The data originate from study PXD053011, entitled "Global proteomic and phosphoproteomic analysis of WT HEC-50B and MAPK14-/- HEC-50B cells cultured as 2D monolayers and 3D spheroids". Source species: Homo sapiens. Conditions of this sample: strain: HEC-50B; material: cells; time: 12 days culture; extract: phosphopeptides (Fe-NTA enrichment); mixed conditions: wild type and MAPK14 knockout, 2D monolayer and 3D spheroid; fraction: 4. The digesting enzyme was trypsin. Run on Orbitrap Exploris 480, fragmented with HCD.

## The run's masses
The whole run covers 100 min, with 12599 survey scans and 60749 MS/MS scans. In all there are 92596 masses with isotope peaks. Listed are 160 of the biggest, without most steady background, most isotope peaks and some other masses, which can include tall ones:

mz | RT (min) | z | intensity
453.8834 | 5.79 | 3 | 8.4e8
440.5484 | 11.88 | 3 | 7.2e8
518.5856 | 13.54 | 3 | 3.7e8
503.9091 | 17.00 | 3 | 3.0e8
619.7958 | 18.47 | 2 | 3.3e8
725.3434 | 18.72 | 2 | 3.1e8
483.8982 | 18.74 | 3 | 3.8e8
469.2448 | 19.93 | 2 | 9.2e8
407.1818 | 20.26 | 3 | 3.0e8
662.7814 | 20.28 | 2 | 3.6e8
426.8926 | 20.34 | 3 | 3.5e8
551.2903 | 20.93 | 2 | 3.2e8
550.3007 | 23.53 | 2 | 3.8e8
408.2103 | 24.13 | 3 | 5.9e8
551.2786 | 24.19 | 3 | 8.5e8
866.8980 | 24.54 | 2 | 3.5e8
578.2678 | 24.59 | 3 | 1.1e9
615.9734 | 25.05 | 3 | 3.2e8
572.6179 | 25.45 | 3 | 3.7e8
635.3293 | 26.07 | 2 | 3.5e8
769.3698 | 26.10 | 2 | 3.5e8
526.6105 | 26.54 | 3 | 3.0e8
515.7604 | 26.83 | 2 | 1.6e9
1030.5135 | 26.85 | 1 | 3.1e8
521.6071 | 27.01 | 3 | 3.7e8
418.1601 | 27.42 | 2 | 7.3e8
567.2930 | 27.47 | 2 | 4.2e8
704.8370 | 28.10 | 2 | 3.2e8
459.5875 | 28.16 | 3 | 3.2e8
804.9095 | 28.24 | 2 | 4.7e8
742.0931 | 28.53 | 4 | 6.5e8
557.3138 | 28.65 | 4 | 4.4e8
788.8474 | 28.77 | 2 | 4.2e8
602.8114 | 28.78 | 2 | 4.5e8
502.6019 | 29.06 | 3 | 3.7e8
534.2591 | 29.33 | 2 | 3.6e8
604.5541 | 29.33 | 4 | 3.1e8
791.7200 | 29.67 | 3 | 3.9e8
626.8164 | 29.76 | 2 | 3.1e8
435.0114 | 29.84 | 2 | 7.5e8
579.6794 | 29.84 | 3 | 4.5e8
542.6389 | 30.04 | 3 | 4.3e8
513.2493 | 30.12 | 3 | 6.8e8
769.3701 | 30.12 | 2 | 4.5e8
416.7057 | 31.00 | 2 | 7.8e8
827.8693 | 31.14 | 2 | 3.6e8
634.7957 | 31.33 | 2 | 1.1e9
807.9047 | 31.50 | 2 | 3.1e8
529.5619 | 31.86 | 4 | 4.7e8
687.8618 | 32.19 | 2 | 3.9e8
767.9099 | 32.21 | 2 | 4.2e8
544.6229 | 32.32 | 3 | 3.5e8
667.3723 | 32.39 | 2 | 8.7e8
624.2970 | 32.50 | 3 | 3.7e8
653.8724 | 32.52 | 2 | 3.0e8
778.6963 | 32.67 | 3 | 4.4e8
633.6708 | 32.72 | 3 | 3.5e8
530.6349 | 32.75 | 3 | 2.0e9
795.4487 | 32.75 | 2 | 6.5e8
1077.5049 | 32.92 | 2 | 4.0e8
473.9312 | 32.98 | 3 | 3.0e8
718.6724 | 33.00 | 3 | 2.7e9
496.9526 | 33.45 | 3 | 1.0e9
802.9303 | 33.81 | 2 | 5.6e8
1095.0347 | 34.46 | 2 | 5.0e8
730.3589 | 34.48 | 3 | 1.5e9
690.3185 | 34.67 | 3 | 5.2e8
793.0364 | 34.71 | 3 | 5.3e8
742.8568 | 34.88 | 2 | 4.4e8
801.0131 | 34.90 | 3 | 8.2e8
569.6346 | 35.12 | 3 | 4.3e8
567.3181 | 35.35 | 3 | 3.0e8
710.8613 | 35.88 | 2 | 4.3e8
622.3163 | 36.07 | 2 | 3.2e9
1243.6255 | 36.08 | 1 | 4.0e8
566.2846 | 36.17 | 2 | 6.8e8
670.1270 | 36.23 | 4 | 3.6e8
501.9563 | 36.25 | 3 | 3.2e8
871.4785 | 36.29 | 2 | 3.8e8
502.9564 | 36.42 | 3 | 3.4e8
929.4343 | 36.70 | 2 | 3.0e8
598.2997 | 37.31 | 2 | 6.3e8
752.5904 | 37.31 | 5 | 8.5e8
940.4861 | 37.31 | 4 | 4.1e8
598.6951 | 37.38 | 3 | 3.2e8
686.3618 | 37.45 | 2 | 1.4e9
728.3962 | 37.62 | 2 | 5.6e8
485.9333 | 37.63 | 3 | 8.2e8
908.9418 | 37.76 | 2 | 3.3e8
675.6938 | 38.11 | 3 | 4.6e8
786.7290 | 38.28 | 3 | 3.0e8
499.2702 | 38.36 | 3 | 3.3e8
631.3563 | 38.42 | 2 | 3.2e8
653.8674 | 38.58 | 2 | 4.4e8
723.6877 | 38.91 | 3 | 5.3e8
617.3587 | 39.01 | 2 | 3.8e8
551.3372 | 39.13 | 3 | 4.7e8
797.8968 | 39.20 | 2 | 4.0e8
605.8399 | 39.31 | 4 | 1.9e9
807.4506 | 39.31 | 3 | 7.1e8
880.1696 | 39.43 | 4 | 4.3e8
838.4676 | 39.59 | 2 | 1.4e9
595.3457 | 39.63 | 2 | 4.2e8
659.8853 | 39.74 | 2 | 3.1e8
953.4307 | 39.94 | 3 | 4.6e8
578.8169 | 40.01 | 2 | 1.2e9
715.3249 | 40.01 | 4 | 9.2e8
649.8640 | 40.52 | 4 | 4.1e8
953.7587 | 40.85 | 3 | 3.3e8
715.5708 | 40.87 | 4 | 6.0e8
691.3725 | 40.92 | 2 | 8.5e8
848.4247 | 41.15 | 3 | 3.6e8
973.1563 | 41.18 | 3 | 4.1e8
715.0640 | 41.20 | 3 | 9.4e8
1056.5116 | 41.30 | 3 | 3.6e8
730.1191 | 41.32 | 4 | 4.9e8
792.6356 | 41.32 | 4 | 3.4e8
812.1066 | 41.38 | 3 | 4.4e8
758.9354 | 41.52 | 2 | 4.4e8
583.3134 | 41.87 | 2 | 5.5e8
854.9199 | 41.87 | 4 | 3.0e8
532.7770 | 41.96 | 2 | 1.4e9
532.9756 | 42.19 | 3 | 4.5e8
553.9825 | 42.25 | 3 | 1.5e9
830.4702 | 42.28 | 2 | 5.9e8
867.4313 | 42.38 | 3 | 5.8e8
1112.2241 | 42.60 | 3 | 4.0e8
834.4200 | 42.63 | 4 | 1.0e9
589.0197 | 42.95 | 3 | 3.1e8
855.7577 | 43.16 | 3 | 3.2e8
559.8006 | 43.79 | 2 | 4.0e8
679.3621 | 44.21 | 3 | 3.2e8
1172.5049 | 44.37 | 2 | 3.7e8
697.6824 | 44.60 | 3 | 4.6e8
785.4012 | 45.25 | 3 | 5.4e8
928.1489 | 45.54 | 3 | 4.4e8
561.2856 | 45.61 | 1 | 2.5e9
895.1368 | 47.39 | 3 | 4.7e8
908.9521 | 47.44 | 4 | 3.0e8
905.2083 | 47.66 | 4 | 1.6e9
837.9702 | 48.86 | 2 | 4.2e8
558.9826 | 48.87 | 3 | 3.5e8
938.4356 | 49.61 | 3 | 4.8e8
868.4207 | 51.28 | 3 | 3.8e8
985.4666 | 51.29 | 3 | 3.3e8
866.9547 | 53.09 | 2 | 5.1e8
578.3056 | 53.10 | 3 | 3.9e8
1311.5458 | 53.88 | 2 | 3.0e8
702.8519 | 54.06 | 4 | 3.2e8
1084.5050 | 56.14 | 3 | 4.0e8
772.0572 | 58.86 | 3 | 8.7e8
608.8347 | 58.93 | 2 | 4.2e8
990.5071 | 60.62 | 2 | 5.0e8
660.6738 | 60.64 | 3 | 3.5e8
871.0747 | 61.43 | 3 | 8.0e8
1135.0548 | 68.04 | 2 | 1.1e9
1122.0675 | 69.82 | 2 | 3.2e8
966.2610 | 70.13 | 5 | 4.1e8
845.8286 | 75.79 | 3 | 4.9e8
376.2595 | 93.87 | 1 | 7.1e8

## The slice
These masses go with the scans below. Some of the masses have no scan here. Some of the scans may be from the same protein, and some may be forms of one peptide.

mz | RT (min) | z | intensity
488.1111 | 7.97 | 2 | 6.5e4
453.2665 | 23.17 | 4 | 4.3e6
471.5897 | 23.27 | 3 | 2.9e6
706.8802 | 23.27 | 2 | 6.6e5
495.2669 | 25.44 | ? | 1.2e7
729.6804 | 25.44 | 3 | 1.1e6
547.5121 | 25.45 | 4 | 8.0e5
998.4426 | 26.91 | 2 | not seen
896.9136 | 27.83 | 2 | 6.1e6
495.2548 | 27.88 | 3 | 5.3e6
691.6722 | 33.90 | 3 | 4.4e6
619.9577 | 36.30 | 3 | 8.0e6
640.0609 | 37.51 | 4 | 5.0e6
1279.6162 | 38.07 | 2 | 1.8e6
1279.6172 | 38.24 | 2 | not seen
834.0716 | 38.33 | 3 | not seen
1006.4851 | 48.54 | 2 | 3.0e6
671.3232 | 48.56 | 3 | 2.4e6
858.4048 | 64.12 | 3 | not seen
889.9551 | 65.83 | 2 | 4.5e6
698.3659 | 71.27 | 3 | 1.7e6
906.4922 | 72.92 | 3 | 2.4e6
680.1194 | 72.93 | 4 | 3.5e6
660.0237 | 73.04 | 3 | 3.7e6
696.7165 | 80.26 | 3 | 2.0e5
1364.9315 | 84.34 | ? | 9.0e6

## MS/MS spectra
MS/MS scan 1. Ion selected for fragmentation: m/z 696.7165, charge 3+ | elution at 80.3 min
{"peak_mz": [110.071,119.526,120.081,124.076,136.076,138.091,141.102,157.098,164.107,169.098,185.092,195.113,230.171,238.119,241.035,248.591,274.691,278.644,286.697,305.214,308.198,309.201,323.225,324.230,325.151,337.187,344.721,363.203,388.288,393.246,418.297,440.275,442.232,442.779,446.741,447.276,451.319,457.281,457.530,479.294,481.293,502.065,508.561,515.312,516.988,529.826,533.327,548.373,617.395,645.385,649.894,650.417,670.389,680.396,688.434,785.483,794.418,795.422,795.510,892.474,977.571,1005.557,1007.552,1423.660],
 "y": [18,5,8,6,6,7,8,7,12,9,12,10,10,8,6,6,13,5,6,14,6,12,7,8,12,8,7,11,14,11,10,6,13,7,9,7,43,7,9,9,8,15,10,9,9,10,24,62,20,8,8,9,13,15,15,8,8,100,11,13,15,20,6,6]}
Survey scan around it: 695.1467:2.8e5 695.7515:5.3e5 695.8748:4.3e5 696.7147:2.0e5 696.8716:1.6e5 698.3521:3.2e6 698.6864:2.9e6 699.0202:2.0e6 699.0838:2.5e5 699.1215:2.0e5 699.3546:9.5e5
Peaks accounted for:
| m/z | ion |
|---|---|
| 451.319 | y1 +K(tmtpro) |
| 548.373 | y2 +P |
| 274.691 | y2++ |
| 442.232 | y5++ +PAS(ph) |
| 418.297 | b1 +(tmtpro)-L |
| 533.327 | b2 +D |
| 680.396 | b3 +F |
| 795.422 | b4 +D |
| 892.474 | b5 +P |
| 1005.557 | b6 +L |
| 617.395 | y3-H3PO4 |
| 309.201 | y3-H3PO4++ |
| 688.434 | y4-H3PO4 |
| 344.721 | y4-H3PO4++ |
| 785.483 | y5-H3PO4 |
| 393.246 | y5-H3PO4++ |
| 515.312 | b2-H2O |
| 141.102 | PA-CO internal |
| 157.098 | SP-CO internal |
| 169.098 | PA internal |
| 185.092 | SP internal |
| 324.230 | PLL internal |
| 120.081 | immonium F |
| 305.214 | tag ion |
Rank 1: (tmtpro)-LDFDPLLSPAS(ph)PK(tmtpro), probability 99%
Source protein: Akirin-2 (AKIRIN2, Q53H80)

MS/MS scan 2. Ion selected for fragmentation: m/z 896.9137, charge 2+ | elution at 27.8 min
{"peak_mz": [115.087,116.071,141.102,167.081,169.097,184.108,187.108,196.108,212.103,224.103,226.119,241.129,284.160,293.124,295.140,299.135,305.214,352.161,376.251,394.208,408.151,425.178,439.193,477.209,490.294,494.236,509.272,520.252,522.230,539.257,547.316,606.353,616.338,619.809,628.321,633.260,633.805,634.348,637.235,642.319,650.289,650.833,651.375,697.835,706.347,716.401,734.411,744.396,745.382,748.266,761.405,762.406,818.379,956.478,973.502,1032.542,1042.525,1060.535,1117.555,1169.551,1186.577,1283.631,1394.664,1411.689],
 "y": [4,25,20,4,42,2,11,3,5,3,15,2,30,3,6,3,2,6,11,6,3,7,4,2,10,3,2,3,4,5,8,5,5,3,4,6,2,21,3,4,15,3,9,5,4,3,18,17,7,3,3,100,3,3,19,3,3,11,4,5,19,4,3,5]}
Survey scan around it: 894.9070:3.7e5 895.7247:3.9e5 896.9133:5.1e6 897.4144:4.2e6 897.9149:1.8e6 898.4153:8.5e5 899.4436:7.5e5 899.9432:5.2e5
Peaks accounted for:
| m/z | ion |
|---|---|
| 116.071 | y1 +P |
| 187.108 | y2 +A |
| 284.160 | y3 +P |
| 509.272 | y5 +PQ |
| 376.251 | b1 +(tmtpro)-A |
| 490.294 | b2 +N |
| 547.316 | b3 +G |
| 634.348 | b4 +S |
| 762.406 | b5 +Q |
| 973.502 | b7 +PN |
| 1060.535 | b8 +S |
| 1117.555 | b9 +G |
| 169.097 | y2-H2O |
| 394.208 | y4-H2O |
| 616.338 | b4-H2O |
| 744.396 | b5-H2O |
| 745.382 | b5-NH3 |
| 956.478 | b7-NH3 |
| 1042.525 | b8-H2O |
| 1186.577 | b10-H3PO4 |
| 1283.631 | b11-H3PO4 |
| 1411.689 | b12-H3PO4 |
| 606.353 | a4 |
| 734.411 | a5 |
| 1032.542 | a8 |
| 184.108 | PN-CO internal |
| 212.103 | PN internal |
| 226.119 | QP internal |
| 299.135 | PNS internal |
| 305.214 | tag ion |
Rank 1: (tmtpro)-ANGSQPNSGS(ph)PQPAP, probability 99%
Source protein: Transcription initiation factor TFIID subunit 6 (TAF6, P49848)

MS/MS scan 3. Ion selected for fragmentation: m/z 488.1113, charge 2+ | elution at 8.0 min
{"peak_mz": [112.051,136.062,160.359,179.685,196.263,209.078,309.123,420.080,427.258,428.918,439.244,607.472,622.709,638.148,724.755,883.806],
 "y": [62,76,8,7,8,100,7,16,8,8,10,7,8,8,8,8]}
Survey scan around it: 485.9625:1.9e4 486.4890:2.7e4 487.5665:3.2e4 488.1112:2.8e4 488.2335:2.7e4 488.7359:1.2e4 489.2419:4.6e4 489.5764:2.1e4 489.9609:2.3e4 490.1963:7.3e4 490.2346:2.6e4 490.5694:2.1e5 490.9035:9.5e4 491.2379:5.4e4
Peaks accounted for: -
Rank 1: none found

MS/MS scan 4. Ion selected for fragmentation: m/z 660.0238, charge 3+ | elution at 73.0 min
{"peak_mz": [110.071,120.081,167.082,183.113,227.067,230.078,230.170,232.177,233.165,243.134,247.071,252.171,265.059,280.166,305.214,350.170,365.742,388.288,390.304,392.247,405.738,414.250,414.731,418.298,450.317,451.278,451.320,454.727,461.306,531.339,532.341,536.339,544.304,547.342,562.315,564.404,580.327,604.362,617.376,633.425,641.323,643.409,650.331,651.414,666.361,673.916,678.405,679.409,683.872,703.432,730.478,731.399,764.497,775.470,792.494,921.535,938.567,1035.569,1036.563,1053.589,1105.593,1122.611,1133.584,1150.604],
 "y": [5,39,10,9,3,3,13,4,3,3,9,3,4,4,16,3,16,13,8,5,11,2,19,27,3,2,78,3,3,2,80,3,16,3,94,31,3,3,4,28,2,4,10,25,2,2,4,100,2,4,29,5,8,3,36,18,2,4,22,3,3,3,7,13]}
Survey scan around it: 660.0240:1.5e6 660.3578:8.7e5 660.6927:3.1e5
Peaks accounted for:
| m/z | ion |
|---|---|
| 451.320 | y1 +K(tmtpro) |
| 564.404 | y2 +L |
| 731.399 | y3 +S(ph) |
| 414.731 | y4++ +P |
| 650.331 | y8++ |
| 418.298 | b1 +(tmtpro)-L |
| 532.341 | b2 +N |
| 679.409 | b3 +F |
| 792.494 | b4 +L |
| 921.535 | b5 +E |
| 1036.563 | b6 +D |
| 1150.604 | b7 +N |
| 633.425 | y3-H3PO4 |
| 730.478 | y4-H3PO4 |
| 365.742 | y4-H3PO4++ |
| 641.323 | y8-H2O++ |
| 775.470 | b4-NH3 |
| 1133.584 | b7-NH3 |
| 390.304 | a1 |
| 651.414 | a3 |
| 764.497 | a4 |
| 1122.611 | a7 |
| 230.078 | DN internal |
| 243.134 | LE internal |
| 265.059 | PS(ph) internal |
| 120.081 | immonium F |
| 305.214 | tag ion |
Rank 1: (tmtpro)-LNFLEDNPS(ph)LK(tmtpro), probability 99%
Source protein: Serine/threonine-protein kinase SIK2 (SIK2, Q9H0K1)

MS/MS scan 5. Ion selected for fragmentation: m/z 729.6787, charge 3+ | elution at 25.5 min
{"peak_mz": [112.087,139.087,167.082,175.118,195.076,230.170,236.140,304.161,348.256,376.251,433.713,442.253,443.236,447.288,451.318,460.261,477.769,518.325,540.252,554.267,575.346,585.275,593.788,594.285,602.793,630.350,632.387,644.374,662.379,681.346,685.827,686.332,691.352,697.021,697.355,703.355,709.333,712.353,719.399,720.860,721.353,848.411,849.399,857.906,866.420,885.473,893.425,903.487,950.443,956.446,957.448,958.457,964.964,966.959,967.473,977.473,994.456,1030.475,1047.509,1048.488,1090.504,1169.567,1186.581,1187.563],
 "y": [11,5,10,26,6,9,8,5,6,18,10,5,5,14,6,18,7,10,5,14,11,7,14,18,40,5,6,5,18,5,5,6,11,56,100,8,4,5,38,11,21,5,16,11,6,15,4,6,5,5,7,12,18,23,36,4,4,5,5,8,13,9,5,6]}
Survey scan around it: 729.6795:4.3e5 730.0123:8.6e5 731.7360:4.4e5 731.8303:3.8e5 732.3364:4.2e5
Peaks accounted for:
| m/z | ion |
|---|---|
| 175.118 | y1 +R |
| 304.161 | y2 +E |
| 460.261 | y3 +R |
| 712.353 | y5 +HD |
| 866.420 | y7 +PG |
| 433.713 | y7++ |
| 554.267 | y10++ +PGS |
| 602.793 | y11++ +P |
| 376.251 | b1 +(tmtpro)-A |
| 447.288 | b2 +A |
| 518.325 | b3 +A |
| 575.346 | b4 +G |
| 662.379 | b5 +S |
| 719.399 | b6 +G |
| 442.253 | y3-H2O |
| 443.236 | y3-NH3 |
| 848.411 | y7-H2O |
| 849.399 | y7-NH3 |
| 1090.504 | y10-NH3 |
| 1187.563 | y11-NH3 |
| 593.788 | y11-H2O++ |
| 594.285 | y11-NH3++ |
| 685.827 | y13-H3PO4++ |
| 644.374 | b5-H2O |
| 885.473 | b8-H3PO4 |
| 348.256 | a1 |
| 697.021 | parent-H3PO4+++ |
| 112.087 | immonium R-NH3 |
| 686.332 | y13-H3PO4++ isotope |
| 697.355 | parent-H3PO4+++ isotope |
Rank 1: (tmtpro)-AAAGSGPS(ph)PPGSPGHDRER, probability 95%
Source protein: Phosphatidylinositol 4-kinase type 2-alpha (PI4K2A, Q9BTU6)

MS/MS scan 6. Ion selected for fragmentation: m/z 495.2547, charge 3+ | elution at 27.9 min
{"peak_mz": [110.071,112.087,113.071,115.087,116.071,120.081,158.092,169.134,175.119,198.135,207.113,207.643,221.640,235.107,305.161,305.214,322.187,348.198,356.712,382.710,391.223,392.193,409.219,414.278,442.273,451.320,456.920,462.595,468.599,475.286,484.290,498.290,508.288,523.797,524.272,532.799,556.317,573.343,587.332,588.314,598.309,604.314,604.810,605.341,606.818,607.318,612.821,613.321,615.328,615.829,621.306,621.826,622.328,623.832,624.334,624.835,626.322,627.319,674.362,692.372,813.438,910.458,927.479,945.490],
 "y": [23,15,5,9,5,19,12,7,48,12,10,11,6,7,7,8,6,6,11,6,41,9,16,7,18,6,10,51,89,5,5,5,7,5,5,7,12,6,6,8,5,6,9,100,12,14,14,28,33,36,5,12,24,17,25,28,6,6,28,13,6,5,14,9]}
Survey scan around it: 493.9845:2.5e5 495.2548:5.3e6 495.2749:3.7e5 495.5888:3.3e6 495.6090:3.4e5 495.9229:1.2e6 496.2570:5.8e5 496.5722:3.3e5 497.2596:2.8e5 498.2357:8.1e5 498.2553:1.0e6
Peaks accounted for:
| m/z | ion |
|---|---|
| 175.119 | y1 +R |
| 322.187 | y2 +F |
| 409.219 | y3 +S |
| 508.288 | y4 +V |
| 605.341 | y5 +P |
| 442.273 | b1 +(tmtpro)-H |
| 221.640 | b1++ |
| 556.317 | b2 +N |
| 356.712 | b3++ +R |
| 158.092 | y1-NH3 |
| 305.161 | y2-NH3 |
| 392.193 | y3-NH3 |
| 587.332 | y5-H2O |
| 588.314 | y5-NH3 |
| 674.362 | y6-H3PO4 |
| 348.198 | b3-NH3++ |
| 391.223 | b4-H3PO4++ |
| 532.799 | b7-H3PO4++ |
| 414.278 | a1 |
| 462.595 | parent-H3PO4+++ |
| 207.113 | SF-CO internal |
| 235.107 | SF internal |
| 110.071 | immonium H |
| 112.087 | immonium R-NH3 |
| 120.081 | immonium F |
| 305.214 | tag ion |
Rank 1: (tmtpro)-HNRS(ph)PVSFR, probability 99%
Source protein: Serine/threonine-protein kinase SIK2 (SIK2, Q9H0K1)

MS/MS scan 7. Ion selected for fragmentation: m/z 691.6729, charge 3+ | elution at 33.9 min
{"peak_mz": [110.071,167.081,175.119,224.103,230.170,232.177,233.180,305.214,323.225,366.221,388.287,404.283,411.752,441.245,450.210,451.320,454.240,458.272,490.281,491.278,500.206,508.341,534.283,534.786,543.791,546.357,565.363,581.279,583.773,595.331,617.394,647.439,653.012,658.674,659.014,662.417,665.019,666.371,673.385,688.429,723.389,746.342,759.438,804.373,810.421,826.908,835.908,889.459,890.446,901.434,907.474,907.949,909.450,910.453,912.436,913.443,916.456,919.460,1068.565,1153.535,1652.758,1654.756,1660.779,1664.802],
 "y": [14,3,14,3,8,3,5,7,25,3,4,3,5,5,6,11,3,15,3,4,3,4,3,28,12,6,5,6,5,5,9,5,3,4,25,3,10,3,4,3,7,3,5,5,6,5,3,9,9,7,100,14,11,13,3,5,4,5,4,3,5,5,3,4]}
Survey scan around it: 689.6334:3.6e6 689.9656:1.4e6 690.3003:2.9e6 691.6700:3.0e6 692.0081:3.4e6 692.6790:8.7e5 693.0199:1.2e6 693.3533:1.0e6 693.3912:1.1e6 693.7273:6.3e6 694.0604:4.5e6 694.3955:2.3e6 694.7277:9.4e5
Peaks accounted for:
| m/z | ion |
|---|---|
| 175.119 | y1 +R |
| 581.279 | y5 |
| 500.206 | y9++ |
| 404.283 | b1 +(tmtpro)-V |
| 546.357 | b3 +AA |
| 617.394 | b4 +A |
| 688.429 | b5 +A |
| 804.373 | y8-H3PO4 |
| 901.434 | y9-H3PO4 |
| 658.674 | parent-H3PO4+++ |
| 110.071 | immonium H |
| 305.214 | tag ion |
| 659.014 | parent-H3PO4+++ isotope |
Rank 1: (tmtpro)-VAAAAGSGPSPPGS(ph)PGHDR picked at isotope +1, probability 85%
Source protein: Phosphatidylinositol 4-kinase type 2-alpha (PI4K2A, Q9BTU6)

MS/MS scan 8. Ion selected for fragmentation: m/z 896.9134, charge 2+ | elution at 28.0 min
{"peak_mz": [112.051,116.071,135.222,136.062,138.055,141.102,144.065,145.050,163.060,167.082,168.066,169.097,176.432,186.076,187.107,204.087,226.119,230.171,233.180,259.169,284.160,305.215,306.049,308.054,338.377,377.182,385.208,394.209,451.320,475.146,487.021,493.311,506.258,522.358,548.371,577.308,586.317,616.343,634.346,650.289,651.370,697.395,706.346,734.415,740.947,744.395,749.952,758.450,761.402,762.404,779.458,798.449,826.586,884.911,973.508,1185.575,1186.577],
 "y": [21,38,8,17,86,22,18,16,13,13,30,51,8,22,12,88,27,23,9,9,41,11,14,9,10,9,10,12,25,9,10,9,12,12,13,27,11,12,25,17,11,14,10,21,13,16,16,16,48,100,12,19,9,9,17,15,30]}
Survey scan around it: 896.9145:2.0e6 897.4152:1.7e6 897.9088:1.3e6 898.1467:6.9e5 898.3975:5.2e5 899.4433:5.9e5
Same precursor as scan 2 and at about the same time. The peaks in common include that scan's b4, b5, b7, y1, y2 and y3.
Peaks accounted for:
| m/z | ion |
|---|---|
| 116.071 | y1 +P |
| 187.107 | y2 +A |
| 284.160 | y3 +P |
| 634.346 | b4 |
| 762.404 | b5 +Q |
| 973.508 | b7 +PN |
| 169.097 | y2-H2O |
| 394.209 | y4-H2O |
| 616.343 | b4-H2O |
| 744.395 | b5-H2O |
| 1186.577 | b10-H3PO4 |
| 734.415 | a5 |
| 305.215 | tag ion |
Rank 1: (tmtpro)-ANGSQPNSGS(ph)PQPAP, probability 90%; alternatively (tmtpro)-ANGSQPNS(ph)GSPQPAP, probability 5%
These differ only in where the modification sits.
Source protein: Transcription initiation factor TFIID subunit 6 (TAF6, P49848)

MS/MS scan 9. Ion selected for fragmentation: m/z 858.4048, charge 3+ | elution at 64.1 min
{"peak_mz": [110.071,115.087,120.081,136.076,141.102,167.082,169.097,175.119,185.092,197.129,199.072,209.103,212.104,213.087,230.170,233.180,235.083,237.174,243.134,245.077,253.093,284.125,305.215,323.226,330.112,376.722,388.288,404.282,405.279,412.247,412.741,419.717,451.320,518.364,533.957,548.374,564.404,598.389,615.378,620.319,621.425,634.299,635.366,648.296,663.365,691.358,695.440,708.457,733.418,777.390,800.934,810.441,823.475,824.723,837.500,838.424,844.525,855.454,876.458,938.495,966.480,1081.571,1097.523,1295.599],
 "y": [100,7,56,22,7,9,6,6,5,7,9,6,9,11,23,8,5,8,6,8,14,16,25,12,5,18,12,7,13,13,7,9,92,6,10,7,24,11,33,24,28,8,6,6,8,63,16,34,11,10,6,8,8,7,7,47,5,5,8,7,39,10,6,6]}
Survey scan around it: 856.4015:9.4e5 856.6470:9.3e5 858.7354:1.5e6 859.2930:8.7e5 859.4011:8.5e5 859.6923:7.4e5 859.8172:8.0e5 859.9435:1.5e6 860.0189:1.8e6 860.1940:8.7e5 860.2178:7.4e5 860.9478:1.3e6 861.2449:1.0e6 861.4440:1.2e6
Peaks accounted for:
| m/z | ion |
|---|---|
| 451.320 | y1 +K(tmtpro) |
| 564.404 | y2 +L |
| 621.425 | y3 +G |
| 708.457 | y4 +S |
| 837.500 | y5 +E |
| 1081.571 | y7 +DE |
| 620.319 | b3 +(tmtpro)-GEE |
| 691.358 | b4 +A |
| 838.424 | b5 +F |
| 966.480 | b6 +Q |
| 1097.523 | b7 +M |
| 1295.599 | b9-H3PO4 |
| 663.365 | a4 |
| 938.495 | a6 |
| 245.077 | DE internal |
| 120.081 | immonium F |
| 305.215 | tag ion |
Rank 1: (tmtpro)-GEEAFQMS(ph)EVDEESGLK(tmtpro), probability 99%
Source protein: Zinc finger protein 638 (ZNF638, Q14966)

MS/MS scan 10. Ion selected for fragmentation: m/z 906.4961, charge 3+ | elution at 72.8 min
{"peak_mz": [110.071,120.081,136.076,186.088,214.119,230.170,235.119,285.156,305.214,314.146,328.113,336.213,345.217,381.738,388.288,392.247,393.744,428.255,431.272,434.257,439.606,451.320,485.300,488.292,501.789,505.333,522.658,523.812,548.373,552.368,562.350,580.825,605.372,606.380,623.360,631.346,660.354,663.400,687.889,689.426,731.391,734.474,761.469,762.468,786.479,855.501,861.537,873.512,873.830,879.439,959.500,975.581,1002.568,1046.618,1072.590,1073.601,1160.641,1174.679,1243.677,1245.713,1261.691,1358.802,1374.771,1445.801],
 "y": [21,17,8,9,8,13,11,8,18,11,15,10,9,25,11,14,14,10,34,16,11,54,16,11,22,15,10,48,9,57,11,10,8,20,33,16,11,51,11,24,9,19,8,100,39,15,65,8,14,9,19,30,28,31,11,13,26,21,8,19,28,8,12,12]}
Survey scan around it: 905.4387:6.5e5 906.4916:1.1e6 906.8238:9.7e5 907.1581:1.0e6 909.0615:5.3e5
Peaks accounted for:
| m/z | ion |
|---|---|
| 451.320 | y1 +K(tmtpro) |
| 552.368 | y2 +T |
| 689.426 | y3 +H |
| 345.217 | y3++ |
| 786.479 | y4 +P |
| 393.744 | y4++ |
| 392.247 | b1 +(tmtpro)-S |
| 505.333 | b2 +L |
| 606.380 | b3 +T |
| 663.400 | b4 +G |
| 762.468 | b5 +V |
| 861.537 | b6 +V |
| 975.581 | b7 +N |
| 1046.618 | b8 +A |
| 1174.679 | b9 +Q |
| 1245.713 | b10 +A |
| 1358.802 | b11 +L |
| 336.213 | y3-H2O++ |
| 855.501 | y5-H3PO4 |
| 428.255 | y5-H3PO4++ |
| 1002.568 | y6-H3PO4 |
| 501.789 | y6-H3PO4++ |
| 1073.601 | y7-H3PO4 |
| 1160.641 | y8-H3PO4 |
| 580.825 | y8-H3PO4++ |
| 1261.691 | y9-H3PO4 |
| 631.346 | y9-H3PO4++ |
| 1374.771 | y10-H3PO4 |
| 687.889 | y10-H3PO4++ |
| 1445.801 | y11-H3PO4 |
| 734.474 | a5 |
| 873.830 | parent-H3PO4+++ |
| 186.088 | NA internal |
| 214.119 | VN internal |
| 235.119 | PH internal |
| 285.156 | VNA internal |
| 314.146 | NAQ internal |
| 110.071 | immonium H |
| 120.081 | immonium F |
| 305.214 | tag ion |
Rank 1: (tmtpro)-SLTGVVNAQALTSAFS(ph)PHTK(tmtpro), probability 90%
Source protein: D-3-phosphoglycerate dehydrogenase (PHGDH, O43175)

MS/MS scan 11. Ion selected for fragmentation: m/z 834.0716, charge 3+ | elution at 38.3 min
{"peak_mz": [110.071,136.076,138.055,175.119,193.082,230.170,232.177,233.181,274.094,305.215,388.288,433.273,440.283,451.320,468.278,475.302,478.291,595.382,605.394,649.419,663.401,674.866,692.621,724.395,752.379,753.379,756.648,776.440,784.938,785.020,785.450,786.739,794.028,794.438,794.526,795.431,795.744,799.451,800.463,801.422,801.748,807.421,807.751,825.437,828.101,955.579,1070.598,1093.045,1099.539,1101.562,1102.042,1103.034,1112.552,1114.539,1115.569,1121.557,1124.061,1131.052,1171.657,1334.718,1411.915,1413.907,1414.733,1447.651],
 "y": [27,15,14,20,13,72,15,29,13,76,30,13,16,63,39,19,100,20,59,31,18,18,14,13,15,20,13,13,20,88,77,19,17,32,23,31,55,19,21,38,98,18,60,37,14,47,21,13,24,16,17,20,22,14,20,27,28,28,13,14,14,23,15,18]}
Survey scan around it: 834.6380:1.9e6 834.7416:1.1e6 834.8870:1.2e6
Peaks accounted for:
| m/z | ion |
|---|---|
| 451.320 | y1 +K(tmtpro) |
| 605.394 | y3 +PG |
| 955.579 | y6 +HGR |
| 478.291 | y6++ |
| 1070.598 | y7 +D |
| 1171.657 | y8 +T |
| 1334.718 | y9 +Y |
| 825.437 | y12++ +SEV |
| 468.278 | b1 +(tmtpro)-Y |
| 753.379 | b4-H3PO4 |
| 1447.651 | b10-H3PO4 |
| 440.283 | a1 |
| 801.422 | parent-H3PO4+++ |
| 110.071 | immonium H |
| 136.076 | immonium Y |
| 305.215 | tag ion |
Rank 1: (tmtpro)-YTS(ph)DSEVYTDHGRPGK(tmtpro), probability 65%; alternatively (tmtpro)-YT(ph)SDSEVYTDHGRPGK(tmtpro), probability 30%
These differ only in where the modification sits.
Source protein: Golgi-specific brefeldin A-resistance guanine nucleotide exchange factor 1 (GBF1, Q92538)

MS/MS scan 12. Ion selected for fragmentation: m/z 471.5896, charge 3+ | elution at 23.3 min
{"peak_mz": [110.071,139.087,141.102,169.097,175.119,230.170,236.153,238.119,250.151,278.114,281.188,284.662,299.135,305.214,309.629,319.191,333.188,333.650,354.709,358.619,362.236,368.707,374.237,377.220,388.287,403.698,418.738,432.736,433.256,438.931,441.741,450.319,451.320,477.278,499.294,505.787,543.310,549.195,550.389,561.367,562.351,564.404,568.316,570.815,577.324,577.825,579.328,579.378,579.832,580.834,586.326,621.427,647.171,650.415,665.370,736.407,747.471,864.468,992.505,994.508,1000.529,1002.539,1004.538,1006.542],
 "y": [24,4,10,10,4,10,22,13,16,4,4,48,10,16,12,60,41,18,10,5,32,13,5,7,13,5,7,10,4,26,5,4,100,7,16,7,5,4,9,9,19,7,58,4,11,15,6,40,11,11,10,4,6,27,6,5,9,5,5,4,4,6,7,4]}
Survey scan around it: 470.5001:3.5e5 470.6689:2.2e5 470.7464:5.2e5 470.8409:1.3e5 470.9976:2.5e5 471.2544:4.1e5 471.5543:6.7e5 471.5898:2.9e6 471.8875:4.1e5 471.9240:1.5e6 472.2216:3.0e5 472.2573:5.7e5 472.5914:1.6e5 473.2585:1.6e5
Peaks accounted for:
| m/z | ion |
|---|---|
| 451.320 | y1 +K(tmtpro) |
| 579.378 | y2 +Q |
| 650.415 | y3 +A |
| 747.471 | y4 +P |
| 374.237 | y4++ |
| 362.236 | b1 +(tmtpro)-G |
| 499.294 | b2 +H |
| 250.151 | b2++ |
| 333.650 | b3++ +S(ph) |
| 561.367 | y2-H2O |
| 562.351 | y2-NH3 |
| 477.278 | y6-H3PO4++ |
| 568.316 | b3-H3PO4 |
| 284.662 | b3-H3PO4++ |
| 665.370 | b4-H3PO4 |
| 333.188 | b4-H3PO4++ |
| 736.407 | b5-H3PO4 |
| 368.707 | b5-H3PO4++ |
| 864.468 | b6-H3PO4 |
| 432.736 | b6-H3PO4++ |
| 438.931 | parent-H3PO4+++ |
| 141.102 | PA-CO internal |
| 169.097 | PA internal |
| 110.071 | immonium H |
| 305.214 | tag ion |
Rank 1: (tmtpro)-GHS(ph)PAQK(tmtpro), probability 99%
Source protein: Zinc finger protein 638 (ZNF638, Q14966)

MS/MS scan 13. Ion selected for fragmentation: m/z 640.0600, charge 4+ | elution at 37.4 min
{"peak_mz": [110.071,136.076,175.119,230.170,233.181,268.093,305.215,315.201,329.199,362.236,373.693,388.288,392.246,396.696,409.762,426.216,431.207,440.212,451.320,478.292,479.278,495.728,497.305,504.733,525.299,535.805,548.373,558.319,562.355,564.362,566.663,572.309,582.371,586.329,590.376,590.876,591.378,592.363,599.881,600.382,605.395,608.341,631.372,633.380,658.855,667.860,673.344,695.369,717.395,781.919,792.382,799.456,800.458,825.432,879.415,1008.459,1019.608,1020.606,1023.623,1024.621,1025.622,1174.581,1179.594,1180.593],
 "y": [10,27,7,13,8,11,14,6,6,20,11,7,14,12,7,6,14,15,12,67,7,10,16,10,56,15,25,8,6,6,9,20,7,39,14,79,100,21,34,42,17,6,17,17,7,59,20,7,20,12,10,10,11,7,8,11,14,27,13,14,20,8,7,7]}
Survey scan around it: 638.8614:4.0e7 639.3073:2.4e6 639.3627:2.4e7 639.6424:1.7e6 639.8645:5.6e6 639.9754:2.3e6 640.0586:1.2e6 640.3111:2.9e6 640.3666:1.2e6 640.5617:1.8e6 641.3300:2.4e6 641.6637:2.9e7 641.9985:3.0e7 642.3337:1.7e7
Peaks accounted for:
| m/z | ion |
|---|---|
| 451.320 | y1 +K(tmtpro) |
| 605.395 | y3 +PG |
| 409.762 | y5++ +GR |
| 478.292 | y6++ +H |
| 535.805 | y7++ +D |
| 586.329 | y8++ +T |
| 667.860 | y9++ +Y |
| 717.395 | y10++ +V |
| 781.919 | y11++ +E |
| 825.432 | y12++ +S |
| 362.236 | b1 +(tmtpro)-G |
| 525.299 | b2 +Y |
| 658.855 | y9-H2O++ |
| 1008.459 | y15-NH3++ |
| 608.341 | b3-H3PO4 |
| 695.369 | b4-H3PO4 |
| 497.305 | a2 |
| 110.071 | immonium H |
| 136.076 | immonium Y |
| 305.215 | tag ion |
Rank 1: (tmtpro)-GYT(ph)SDSEVYTDHGRPGK(tmtpro), probability 50%; alternatively (tmtpro)-GYTS(ph)DSEVYTDHGRPGK(tmtpro), probability 45%
These differ only in where the modification sits.
Source protein: Golgi-specific brefeldin A-resistance guanine nucleotide exchange factor 1 (GBF1, Q92538)

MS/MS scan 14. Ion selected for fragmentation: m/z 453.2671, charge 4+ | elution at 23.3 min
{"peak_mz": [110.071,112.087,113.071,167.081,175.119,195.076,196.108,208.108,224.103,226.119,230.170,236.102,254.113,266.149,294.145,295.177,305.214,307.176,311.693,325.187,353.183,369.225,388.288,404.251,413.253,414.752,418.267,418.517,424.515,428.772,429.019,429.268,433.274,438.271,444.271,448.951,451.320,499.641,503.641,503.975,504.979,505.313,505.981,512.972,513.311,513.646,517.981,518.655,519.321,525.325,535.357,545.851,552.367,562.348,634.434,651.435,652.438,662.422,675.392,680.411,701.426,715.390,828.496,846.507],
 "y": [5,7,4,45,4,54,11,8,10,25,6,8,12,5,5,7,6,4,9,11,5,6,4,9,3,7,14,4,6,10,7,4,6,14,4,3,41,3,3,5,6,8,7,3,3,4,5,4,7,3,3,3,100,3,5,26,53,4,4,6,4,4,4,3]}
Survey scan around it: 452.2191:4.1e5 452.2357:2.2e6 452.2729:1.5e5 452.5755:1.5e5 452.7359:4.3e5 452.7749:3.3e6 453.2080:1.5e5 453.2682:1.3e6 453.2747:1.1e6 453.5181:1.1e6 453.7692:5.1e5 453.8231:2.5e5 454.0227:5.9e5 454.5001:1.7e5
Peaks accounted for:
| m/z | ion |
|---|---|
| 175.119 | y1 +R |
| 369.225 | y3 +PP |
| 525.325 | y4 +R |
| 311.693 | y5++ +P |
| 433.274 | b1 +(tmtpro)-Q |
| 545.851 | b4-H3PO4++ |
| 428.772 | parent-H3PO4++++ |
| 112.087 | immonium R-NH3 |
| 305.214 | tag ion |
| 429.019 | parent-H3PO4++++ isotope |
| 429.268 | parent-H3PO4++++ 2nd isotope |
Rank 1: (tmtpro)-QK(tmtpro)RS(ph)PRPPR, probability 90%
Source protein: Golgi-specific brefeldin A-resistance guanine nucleotide exchange factor 1 (GBF1, Q92538)

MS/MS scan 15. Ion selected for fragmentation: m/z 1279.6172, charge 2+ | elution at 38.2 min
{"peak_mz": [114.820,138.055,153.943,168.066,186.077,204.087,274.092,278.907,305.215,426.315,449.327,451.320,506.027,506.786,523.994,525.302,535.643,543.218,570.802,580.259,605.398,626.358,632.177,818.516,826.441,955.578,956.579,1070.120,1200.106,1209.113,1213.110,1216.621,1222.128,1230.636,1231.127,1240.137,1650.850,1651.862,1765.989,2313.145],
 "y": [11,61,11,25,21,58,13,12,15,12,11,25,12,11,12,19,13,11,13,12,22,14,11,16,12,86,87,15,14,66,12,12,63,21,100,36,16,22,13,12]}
Peaks accounted for:
| m/z | ion |
|---|---|
| 451.320 | y1 +K(tmtpro) |
| 605.398 | y3 +PG |
| 818.516 | y5 +GR |
| 955.578 | y6 +H |
| 525.302 | b2 +(tmtpro)-GY |
| 626.358 | b3 +T |
| 305.215 | tag ion |
| 956.579 | y6 isotope |
Rank 1: (tmtpro)-GYTS(ph)DSEVYTDHGRPGK(tmtpro) picked at isotope +1, probability 70%; alternatively (tmtpro)-GYTSDS(ph)EVYTDHGRPGK(tmtpro) picked at isotope +1, probability 10%; alternatively (tmtpro)-GYTSDSEVY(ph)TDHGRPGK(tmtpro) picked at isotope +1, probability 5%
These differ only in where the modification sits.
Source protein: Golgi-specific brefeldin A-resistance guanine nucleotide exchange factor 1 (GBF1, Q92538)

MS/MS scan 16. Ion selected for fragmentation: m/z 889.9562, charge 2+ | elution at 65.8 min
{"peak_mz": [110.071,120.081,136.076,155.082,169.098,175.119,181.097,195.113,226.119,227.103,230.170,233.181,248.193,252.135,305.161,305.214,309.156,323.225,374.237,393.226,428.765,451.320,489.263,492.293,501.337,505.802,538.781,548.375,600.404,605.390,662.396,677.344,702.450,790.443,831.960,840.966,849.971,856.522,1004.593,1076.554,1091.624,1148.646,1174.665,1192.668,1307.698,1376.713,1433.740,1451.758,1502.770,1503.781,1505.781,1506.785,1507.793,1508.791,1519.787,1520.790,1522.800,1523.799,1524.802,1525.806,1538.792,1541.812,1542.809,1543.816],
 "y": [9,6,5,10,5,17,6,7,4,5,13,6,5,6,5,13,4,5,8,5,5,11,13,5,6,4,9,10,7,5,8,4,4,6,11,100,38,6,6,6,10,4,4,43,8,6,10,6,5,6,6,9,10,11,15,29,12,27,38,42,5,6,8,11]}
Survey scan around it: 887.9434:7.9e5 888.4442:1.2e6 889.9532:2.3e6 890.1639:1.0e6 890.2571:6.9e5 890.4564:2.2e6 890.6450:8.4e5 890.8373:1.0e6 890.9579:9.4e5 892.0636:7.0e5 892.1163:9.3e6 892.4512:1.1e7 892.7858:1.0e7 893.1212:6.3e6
Peaks accounted for:
| m/z | ion |
|---|---|
| 175.119 | y1 +R |
| 393.226 | y3 +AF |
| 492.293 | y4 +V |
| 662.396 | y6 +GI |
| 1004.593 | y9 +LTQ |
| 1091.624 | y10 +S |
| 1192.668 | y11 +T |
| 1307.698 | y12 +D |
| 305.161 | y2-NH3 |
| 1174.665 | y11-H2O |
| 489.263 | b2-H3PO4 |
| 677.344 | b4-H3PO4 |
| 1076.554 | b8-H3PO4 |
| 840.966 | parent-H3PO4++ |
| 120.081 | immonium F |
| 305.214 | tag ion |
Rank 1: (tmtpro)-S(ph)DTSLTQGIVAFR, probability 99%
Source protein: Serine/threonine-protein kinase SIK2 (SIK2, Q9H0K1)

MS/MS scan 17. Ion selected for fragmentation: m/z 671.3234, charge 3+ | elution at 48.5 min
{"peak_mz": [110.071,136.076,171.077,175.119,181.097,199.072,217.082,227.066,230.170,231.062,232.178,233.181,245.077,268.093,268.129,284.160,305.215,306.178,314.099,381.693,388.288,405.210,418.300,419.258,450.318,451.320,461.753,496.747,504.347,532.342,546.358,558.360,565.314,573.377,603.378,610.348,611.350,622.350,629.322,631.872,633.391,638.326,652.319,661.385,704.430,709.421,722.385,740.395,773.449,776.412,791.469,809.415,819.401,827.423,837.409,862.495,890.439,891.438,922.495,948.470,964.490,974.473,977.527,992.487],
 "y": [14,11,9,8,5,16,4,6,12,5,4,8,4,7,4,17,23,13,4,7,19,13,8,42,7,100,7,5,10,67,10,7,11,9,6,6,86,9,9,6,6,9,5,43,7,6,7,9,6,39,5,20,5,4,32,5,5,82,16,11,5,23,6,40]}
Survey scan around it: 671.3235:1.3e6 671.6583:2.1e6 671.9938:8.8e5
Peaks accounted for:
| m/z | ion |
|---|---|
| 451.320 | y1 +K(tmtpro) |
| 611.350 | y2 +C(cam) |
| 306.178 | y2++ |
| 740.395 | y3 +E |
| 419.258 | b1 +(tmtpro)-N |
| 532.342 | b2 +L |
| 661.385 | b3 +E |
| 776.412 | b4 +D |
| 891.438 | b5 +D |
| 992.487 | b6 +T |
| 722.385 | y3-H2O |
| 809.415 | y4-H3PO4 |
| 405.210 | y4-H3PO4++ |
| 922.495 | y5-H3PO4 |
| 461.753 | y5-H3PO4++ |
| 974.473 | b6-H2O |
| 504.347 | a2 |
| 633.391 | a3 |
| 964.490 | a6 |
| 199.072 | DT-H2O internal |
| 217.082 | DT internal |
| 227.066 | ED-H2O internal |
| 231.062 | DD internal |
| 245.077 | ED internal |
| 305.215 | tag ion |
Rank 1: (tmtpro)-NLEDDTLS(ph)EC(cam)K(tmtpro), probability 99%
Source protein: Zinc finger protein 638 (ZNF638, Q14966)

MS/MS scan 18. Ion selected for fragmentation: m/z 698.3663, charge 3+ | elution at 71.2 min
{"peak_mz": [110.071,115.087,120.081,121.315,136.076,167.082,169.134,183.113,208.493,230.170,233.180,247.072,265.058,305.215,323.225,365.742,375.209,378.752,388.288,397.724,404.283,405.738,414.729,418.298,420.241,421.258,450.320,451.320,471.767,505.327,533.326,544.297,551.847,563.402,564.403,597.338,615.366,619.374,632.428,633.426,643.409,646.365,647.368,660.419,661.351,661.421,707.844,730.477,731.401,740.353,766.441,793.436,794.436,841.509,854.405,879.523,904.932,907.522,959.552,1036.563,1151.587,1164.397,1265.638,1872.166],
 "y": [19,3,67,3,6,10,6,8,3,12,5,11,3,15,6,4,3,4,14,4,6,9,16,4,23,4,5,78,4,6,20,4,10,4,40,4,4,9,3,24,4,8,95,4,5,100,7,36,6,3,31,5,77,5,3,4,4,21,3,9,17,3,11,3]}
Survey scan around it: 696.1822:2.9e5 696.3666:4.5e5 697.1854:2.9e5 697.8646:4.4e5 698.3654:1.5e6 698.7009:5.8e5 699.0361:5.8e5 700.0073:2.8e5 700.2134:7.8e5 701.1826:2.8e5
Relative to scan 4, this peptide measures about 115.03 Da heavier. Recurring here: scan 4's y1, y2, y3 and y4++. Shifted by that mass: that scan's b1 to 533.326 (b2 here), b2 to 647.368 (b3 here), b3 to 794.436 (b4 here), b4 to 907.522 (b5 here), b5 to 1036.563 (b6 here).
Peaks accounted for:
| m/z | ion |
|---|---|
| 451.320 | y1 +K(tmtpro) |
| 564.403 | y2 +L |
| 731.401 | y3 +S(ph) |
| 414.729 | y4++ +P |
| 420.241 | b1 +(tmtpro)-D |
| 533.326 | b2 +L |
| 647.368 | b3 +N |
| 794.436 | b4 +F |
| 907.522 | b5 +L |
| 1036.563 | b6 +E |
| 1151.587 | b7 +D |
| 1265.638 | b8 +N |
| 633.426 | y3-H3PO4 |
| 730.477 | y4-H3PO4 |
| 365.742 | y4-H3PO4++ |
| 959.552 | y6-H3PO4 |
| 505.327 | a2 |
| 619.374 | a3 |
| 766.441 | a4 |
| 879.523 | a5 |
| 265.058 | PS(ph) internal |
| 120.081 | immonium F |
| 305.215 | tag ion |
Rank 1: (tmtpro)-DLNFLEDNPS(ph)LK(tmtpro), probability 99%
Source protein: Serine/threonine-protein kinase SIK2 (SIK2, Q9H0K1)

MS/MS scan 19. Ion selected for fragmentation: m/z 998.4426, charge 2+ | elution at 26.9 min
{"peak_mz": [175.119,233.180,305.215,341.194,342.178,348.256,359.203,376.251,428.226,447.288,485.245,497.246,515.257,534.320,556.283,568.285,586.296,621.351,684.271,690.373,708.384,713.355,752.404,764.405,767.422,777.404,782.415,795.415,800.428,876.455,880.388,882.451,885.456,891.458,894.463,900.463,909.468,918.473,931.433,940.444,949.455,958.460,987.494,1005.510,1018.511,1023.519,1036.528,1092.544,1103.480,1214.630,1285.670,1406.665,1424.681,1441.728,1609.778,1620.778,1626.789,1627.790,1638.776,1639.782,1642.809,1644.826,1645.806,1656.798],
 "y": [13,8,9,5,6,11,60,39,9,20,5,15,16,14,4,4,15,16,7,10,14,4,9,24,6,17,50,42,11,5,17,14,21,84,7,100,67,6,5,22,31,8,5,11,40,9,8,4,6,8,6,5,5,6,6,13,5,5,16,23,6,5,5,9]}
Peaks accounted for:
| m/z | ion |
|---|---|
| 175.119 | y1 +R |
| 359.203 | y3 +PS |
| 684.271 | y6 +ASS(ph) |
| 880.388 | y8 +PV |
| 376.251 | b1 +(tmtpro)-A |
| 447.288 | b2 +A |
| 534.320 | b3 +S |
| 621.351 | b4 +S |
| 708.384 | b5 +S |
| 795.415 | b6 +S |
| 341.194 | y3-H2O |
| 342.178 | y3-NH3 |
| 428.226 | y4-H3PO4 |
| 515.257 | y5-H3PO4 |
| 586.296 | y6-H3PO4 |
| 782.415 | y8-H3PO4 |
| 1103.480 | y11-H3PO4 |
| 690.373 | b5-H2O |
| 777.404 | b6-H2O |
| 1018.511 | b9-H3PO4 |
| 1214.630 | b11-H3PO4 |
| 1285.670 | b12-H3PO4 |
| 348.256 | a1 |
| 767.422 | a6 |
| 949.455 | parent-H3PO4++ |
| 305.215 | tag ion |
Rank 1: (tmtpro)-AASSSSPGS(ph)PVASS(ph)PSR, probability 95%
Source protein: Golgi-specific brefeldin A-resistance guanine nucleotide exchange factor 1 (GBF1, Q92538)

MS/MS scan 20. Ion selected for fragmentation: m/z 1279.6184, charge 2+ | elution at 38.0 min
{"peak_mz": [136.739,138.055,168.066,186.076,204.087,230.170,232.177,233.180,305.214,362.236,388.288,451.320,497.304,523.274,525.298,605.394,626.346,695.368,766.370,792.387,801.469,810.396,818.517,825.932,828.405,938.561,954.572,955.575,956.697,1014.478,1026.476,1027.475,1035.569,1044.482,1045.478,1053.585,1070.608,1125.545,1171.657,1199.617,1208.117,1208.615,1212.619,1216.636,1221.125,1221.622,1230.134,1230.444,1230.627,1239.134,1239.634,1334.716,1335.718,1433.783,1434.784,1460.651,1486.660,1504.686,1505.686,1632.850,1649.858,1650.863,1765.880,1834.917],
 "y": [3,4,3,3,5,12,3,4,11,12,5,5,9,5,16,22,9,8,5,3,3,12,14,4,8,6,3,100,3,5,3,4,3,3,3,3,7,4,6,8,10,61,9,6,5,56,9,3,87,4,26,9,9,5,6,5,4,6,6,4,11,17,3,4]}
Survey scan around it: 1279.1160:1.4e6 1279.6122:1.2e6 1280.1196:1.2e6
Peaks accounted for:
| m/z | ion |
|---|---|
| 451.320 | y1 +K(tmtpro) |
| 605.394 | y3 +PG |
| 818.517 | y5 +GR |
| 955.575 | y6 +H |
| 1070.608 | y7 +D |
| 1171.657 | y8 +T |
| 1334.716 | y9 +Y |
| 1433.783 | y10 +V |
| 1649.858 | y12 +SE |
| 362.236 | b1 +(tmtpro)-G |
| 525.298 | b2 +Y |
| 626.346 | b3 +T |
| 1053.585 | y7-NH3 |
| 695.368 | b4-H3PO4 |
| 810.396 | b5-H3PO4 |
| 1026.476 | b7-H3PO4 |
| 1125.545 | b8-H3PO4 |
| 1504.686 | b11-H3PO4 |
| 497.304 | a2 |
| 1230.134 | parent-H3PO4++ |
| 305.214 | tag ion |
| 1027.475 | b7-H3PO4 isotope |
| 1230.627 | parent-H3PO4++ isotope |
| 1335.718 | y9 isotope |
| 1434.784 | y10 isotope |
| 1505.686 | b11-H3PO4 isotope |
| 1650.863 | y12 isotope |
Rank 1: (tmtpro)-GYTS(ph)DSEVYTDHGRPGK(tmtpro) picked at isotope +1, probability 80%; alternatively (tmtpro)-GYTSDS(ph)EVYTDHGRPGK(tmtpro) picked at isotope +1, probability 20%
These differ only in where the modification sits.
Source protein: Golgi-specific brefeldin A-resistance guanine nucleotide exchange factor 1 (GBF1, Q92538)

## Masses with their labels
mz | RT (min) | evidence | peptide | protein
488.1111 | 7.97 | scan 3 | unlabelled | -
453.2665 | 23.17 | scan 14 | (tmtpro)-QK(tmtpro)RS(ph)PRPPR | GBF1
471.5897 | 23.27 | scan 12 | (tmtpro)-GHS(ph)PAQK(tmtpro) | ZNF638
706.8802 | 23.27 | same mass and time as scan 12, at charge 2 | (tmtpro)-GHS(ph)PAQK(tmtpro) | ZNF638
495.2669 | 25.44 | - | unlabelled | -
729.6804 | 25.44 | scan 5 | (tmtpro)-AAAGSGPS(ph)PPGSPGHDRER | PI4K2A
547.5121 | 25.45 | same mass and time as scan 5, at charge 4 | (tmtpro)-AAAGSGPS(ph)PPGSPGHDRER | PI4K2A
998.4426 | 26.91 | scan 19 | (tmtpro)-AASSSSPGS(ph)PVASS(ph)PSR | GBF1
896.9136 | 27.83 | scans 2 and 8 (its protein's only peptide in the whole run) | (tmtpro)-ANGSQPNSGS(ph)PQPAP | TAF6 (rests on one peptide)
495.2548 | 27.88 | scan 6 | (tmtpro)-HNRS(ph)PVSFR | SIK2
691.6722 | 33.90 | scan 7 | (tmtpro)-VAAAAGSGPSPPGS(ph)PGHDR picked at isotope +1 | PI4K2A
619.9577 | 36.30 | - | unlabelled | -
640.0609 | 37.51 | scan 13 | (tmtpro)-GYT(ph)SDSEVYTDHGRPGK(tmtpro) (site uncertain) | GBF1
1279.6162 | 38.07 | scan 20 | (tmtpro)-GYTS(ph)DSEVYTDHGRPGK(tmtpro) picked at isotope +1 (site uncertain) | GBF1
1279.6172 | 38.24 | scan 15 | (tmtpro)-GYTS(ph)DSEVYTDHGRPGK(tmtpro) picked at isotope +1 (site uncertain) | GBF1
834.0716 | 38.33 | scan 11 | (tmtpro)-YTS(ph)DSEVYTDHGRPGK(tmtpro) (site uncertain) | GBF1
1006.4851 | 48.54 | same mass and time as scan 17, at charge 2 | (tmtpro)-NLEDDTLS(ph)EC(cam)K(tmtpro) | ZNF638
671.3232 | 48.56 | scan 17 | (tmtpro)-NLEDDTLS(ph)EC(cam)K(tmtpro) | ZNF638
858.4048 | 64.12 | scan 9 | (tmtpro)-GEEAFQMS(ph)EVDEESGLK(tmtpro) | ZNF638
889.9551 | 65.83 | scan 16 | (tmtpro)-S(ph)DTSLTQGIVAFR | SIK2
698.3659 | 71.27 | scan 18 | (tmtpro)-DLNFLEDNPS(ph)LK(tmtpro) | SIK2
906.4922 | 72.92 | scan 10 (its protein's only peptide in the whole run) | (tmtpro)-SLTGVVNAQALTSAFS(ph)PHTK(tmtpro) | PHGDH (rests on one peptide)
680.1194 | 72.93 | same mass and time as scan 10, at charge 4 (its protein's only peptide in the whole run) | (tmtpro)-SLTGVVNAQALTSAFS(ph)PHTK(tmtpro) | PHGDH (rests on one peptide)
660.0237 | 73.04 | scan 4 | (tmtpro)-LNFLEDNPS(ph)LK(tmtpro) | SIK2
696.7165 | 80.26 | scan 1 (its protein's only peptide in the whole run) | (tmtpro)-LDFDPLLSPAS(ph)PK(tmtpro) | AKIRIN2 (rests on one peptide)
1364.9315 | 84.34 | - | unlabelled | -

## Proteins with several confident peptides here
- Scans 4, 6, 16 and 18: 4 peptides of Serine/threonine-protein kinase SIK2 (SIK2, Q9H0K1). These scans cover residues 525-536, 573-581 and 587-599 of its 926 residues.
- Scans 5 and 7: 2 peptides of Phosphatidylinositol 4-kinase type 2-alpha (PI4K2A, Q9BTU6). These scans cover residues 38-58 of its 479 residues.
- Scans 9, 12 and 17: 3 peptides of Zinc finger protein 638 (ZNF638, Q14966). These scans cover residues 603-609, 643-653 and 1875-1891 of its 1978 residues.
- Scans 11, 13, 14, 15, 19 and 20: 4 peptides of Golgi-specific brefeldin A-resistance guanine nucleotide exchange factor 1 (GBF1, Q92538). These scans cover residues 230-238, 1316-1332 and 1777-1793 of its 1860 residues.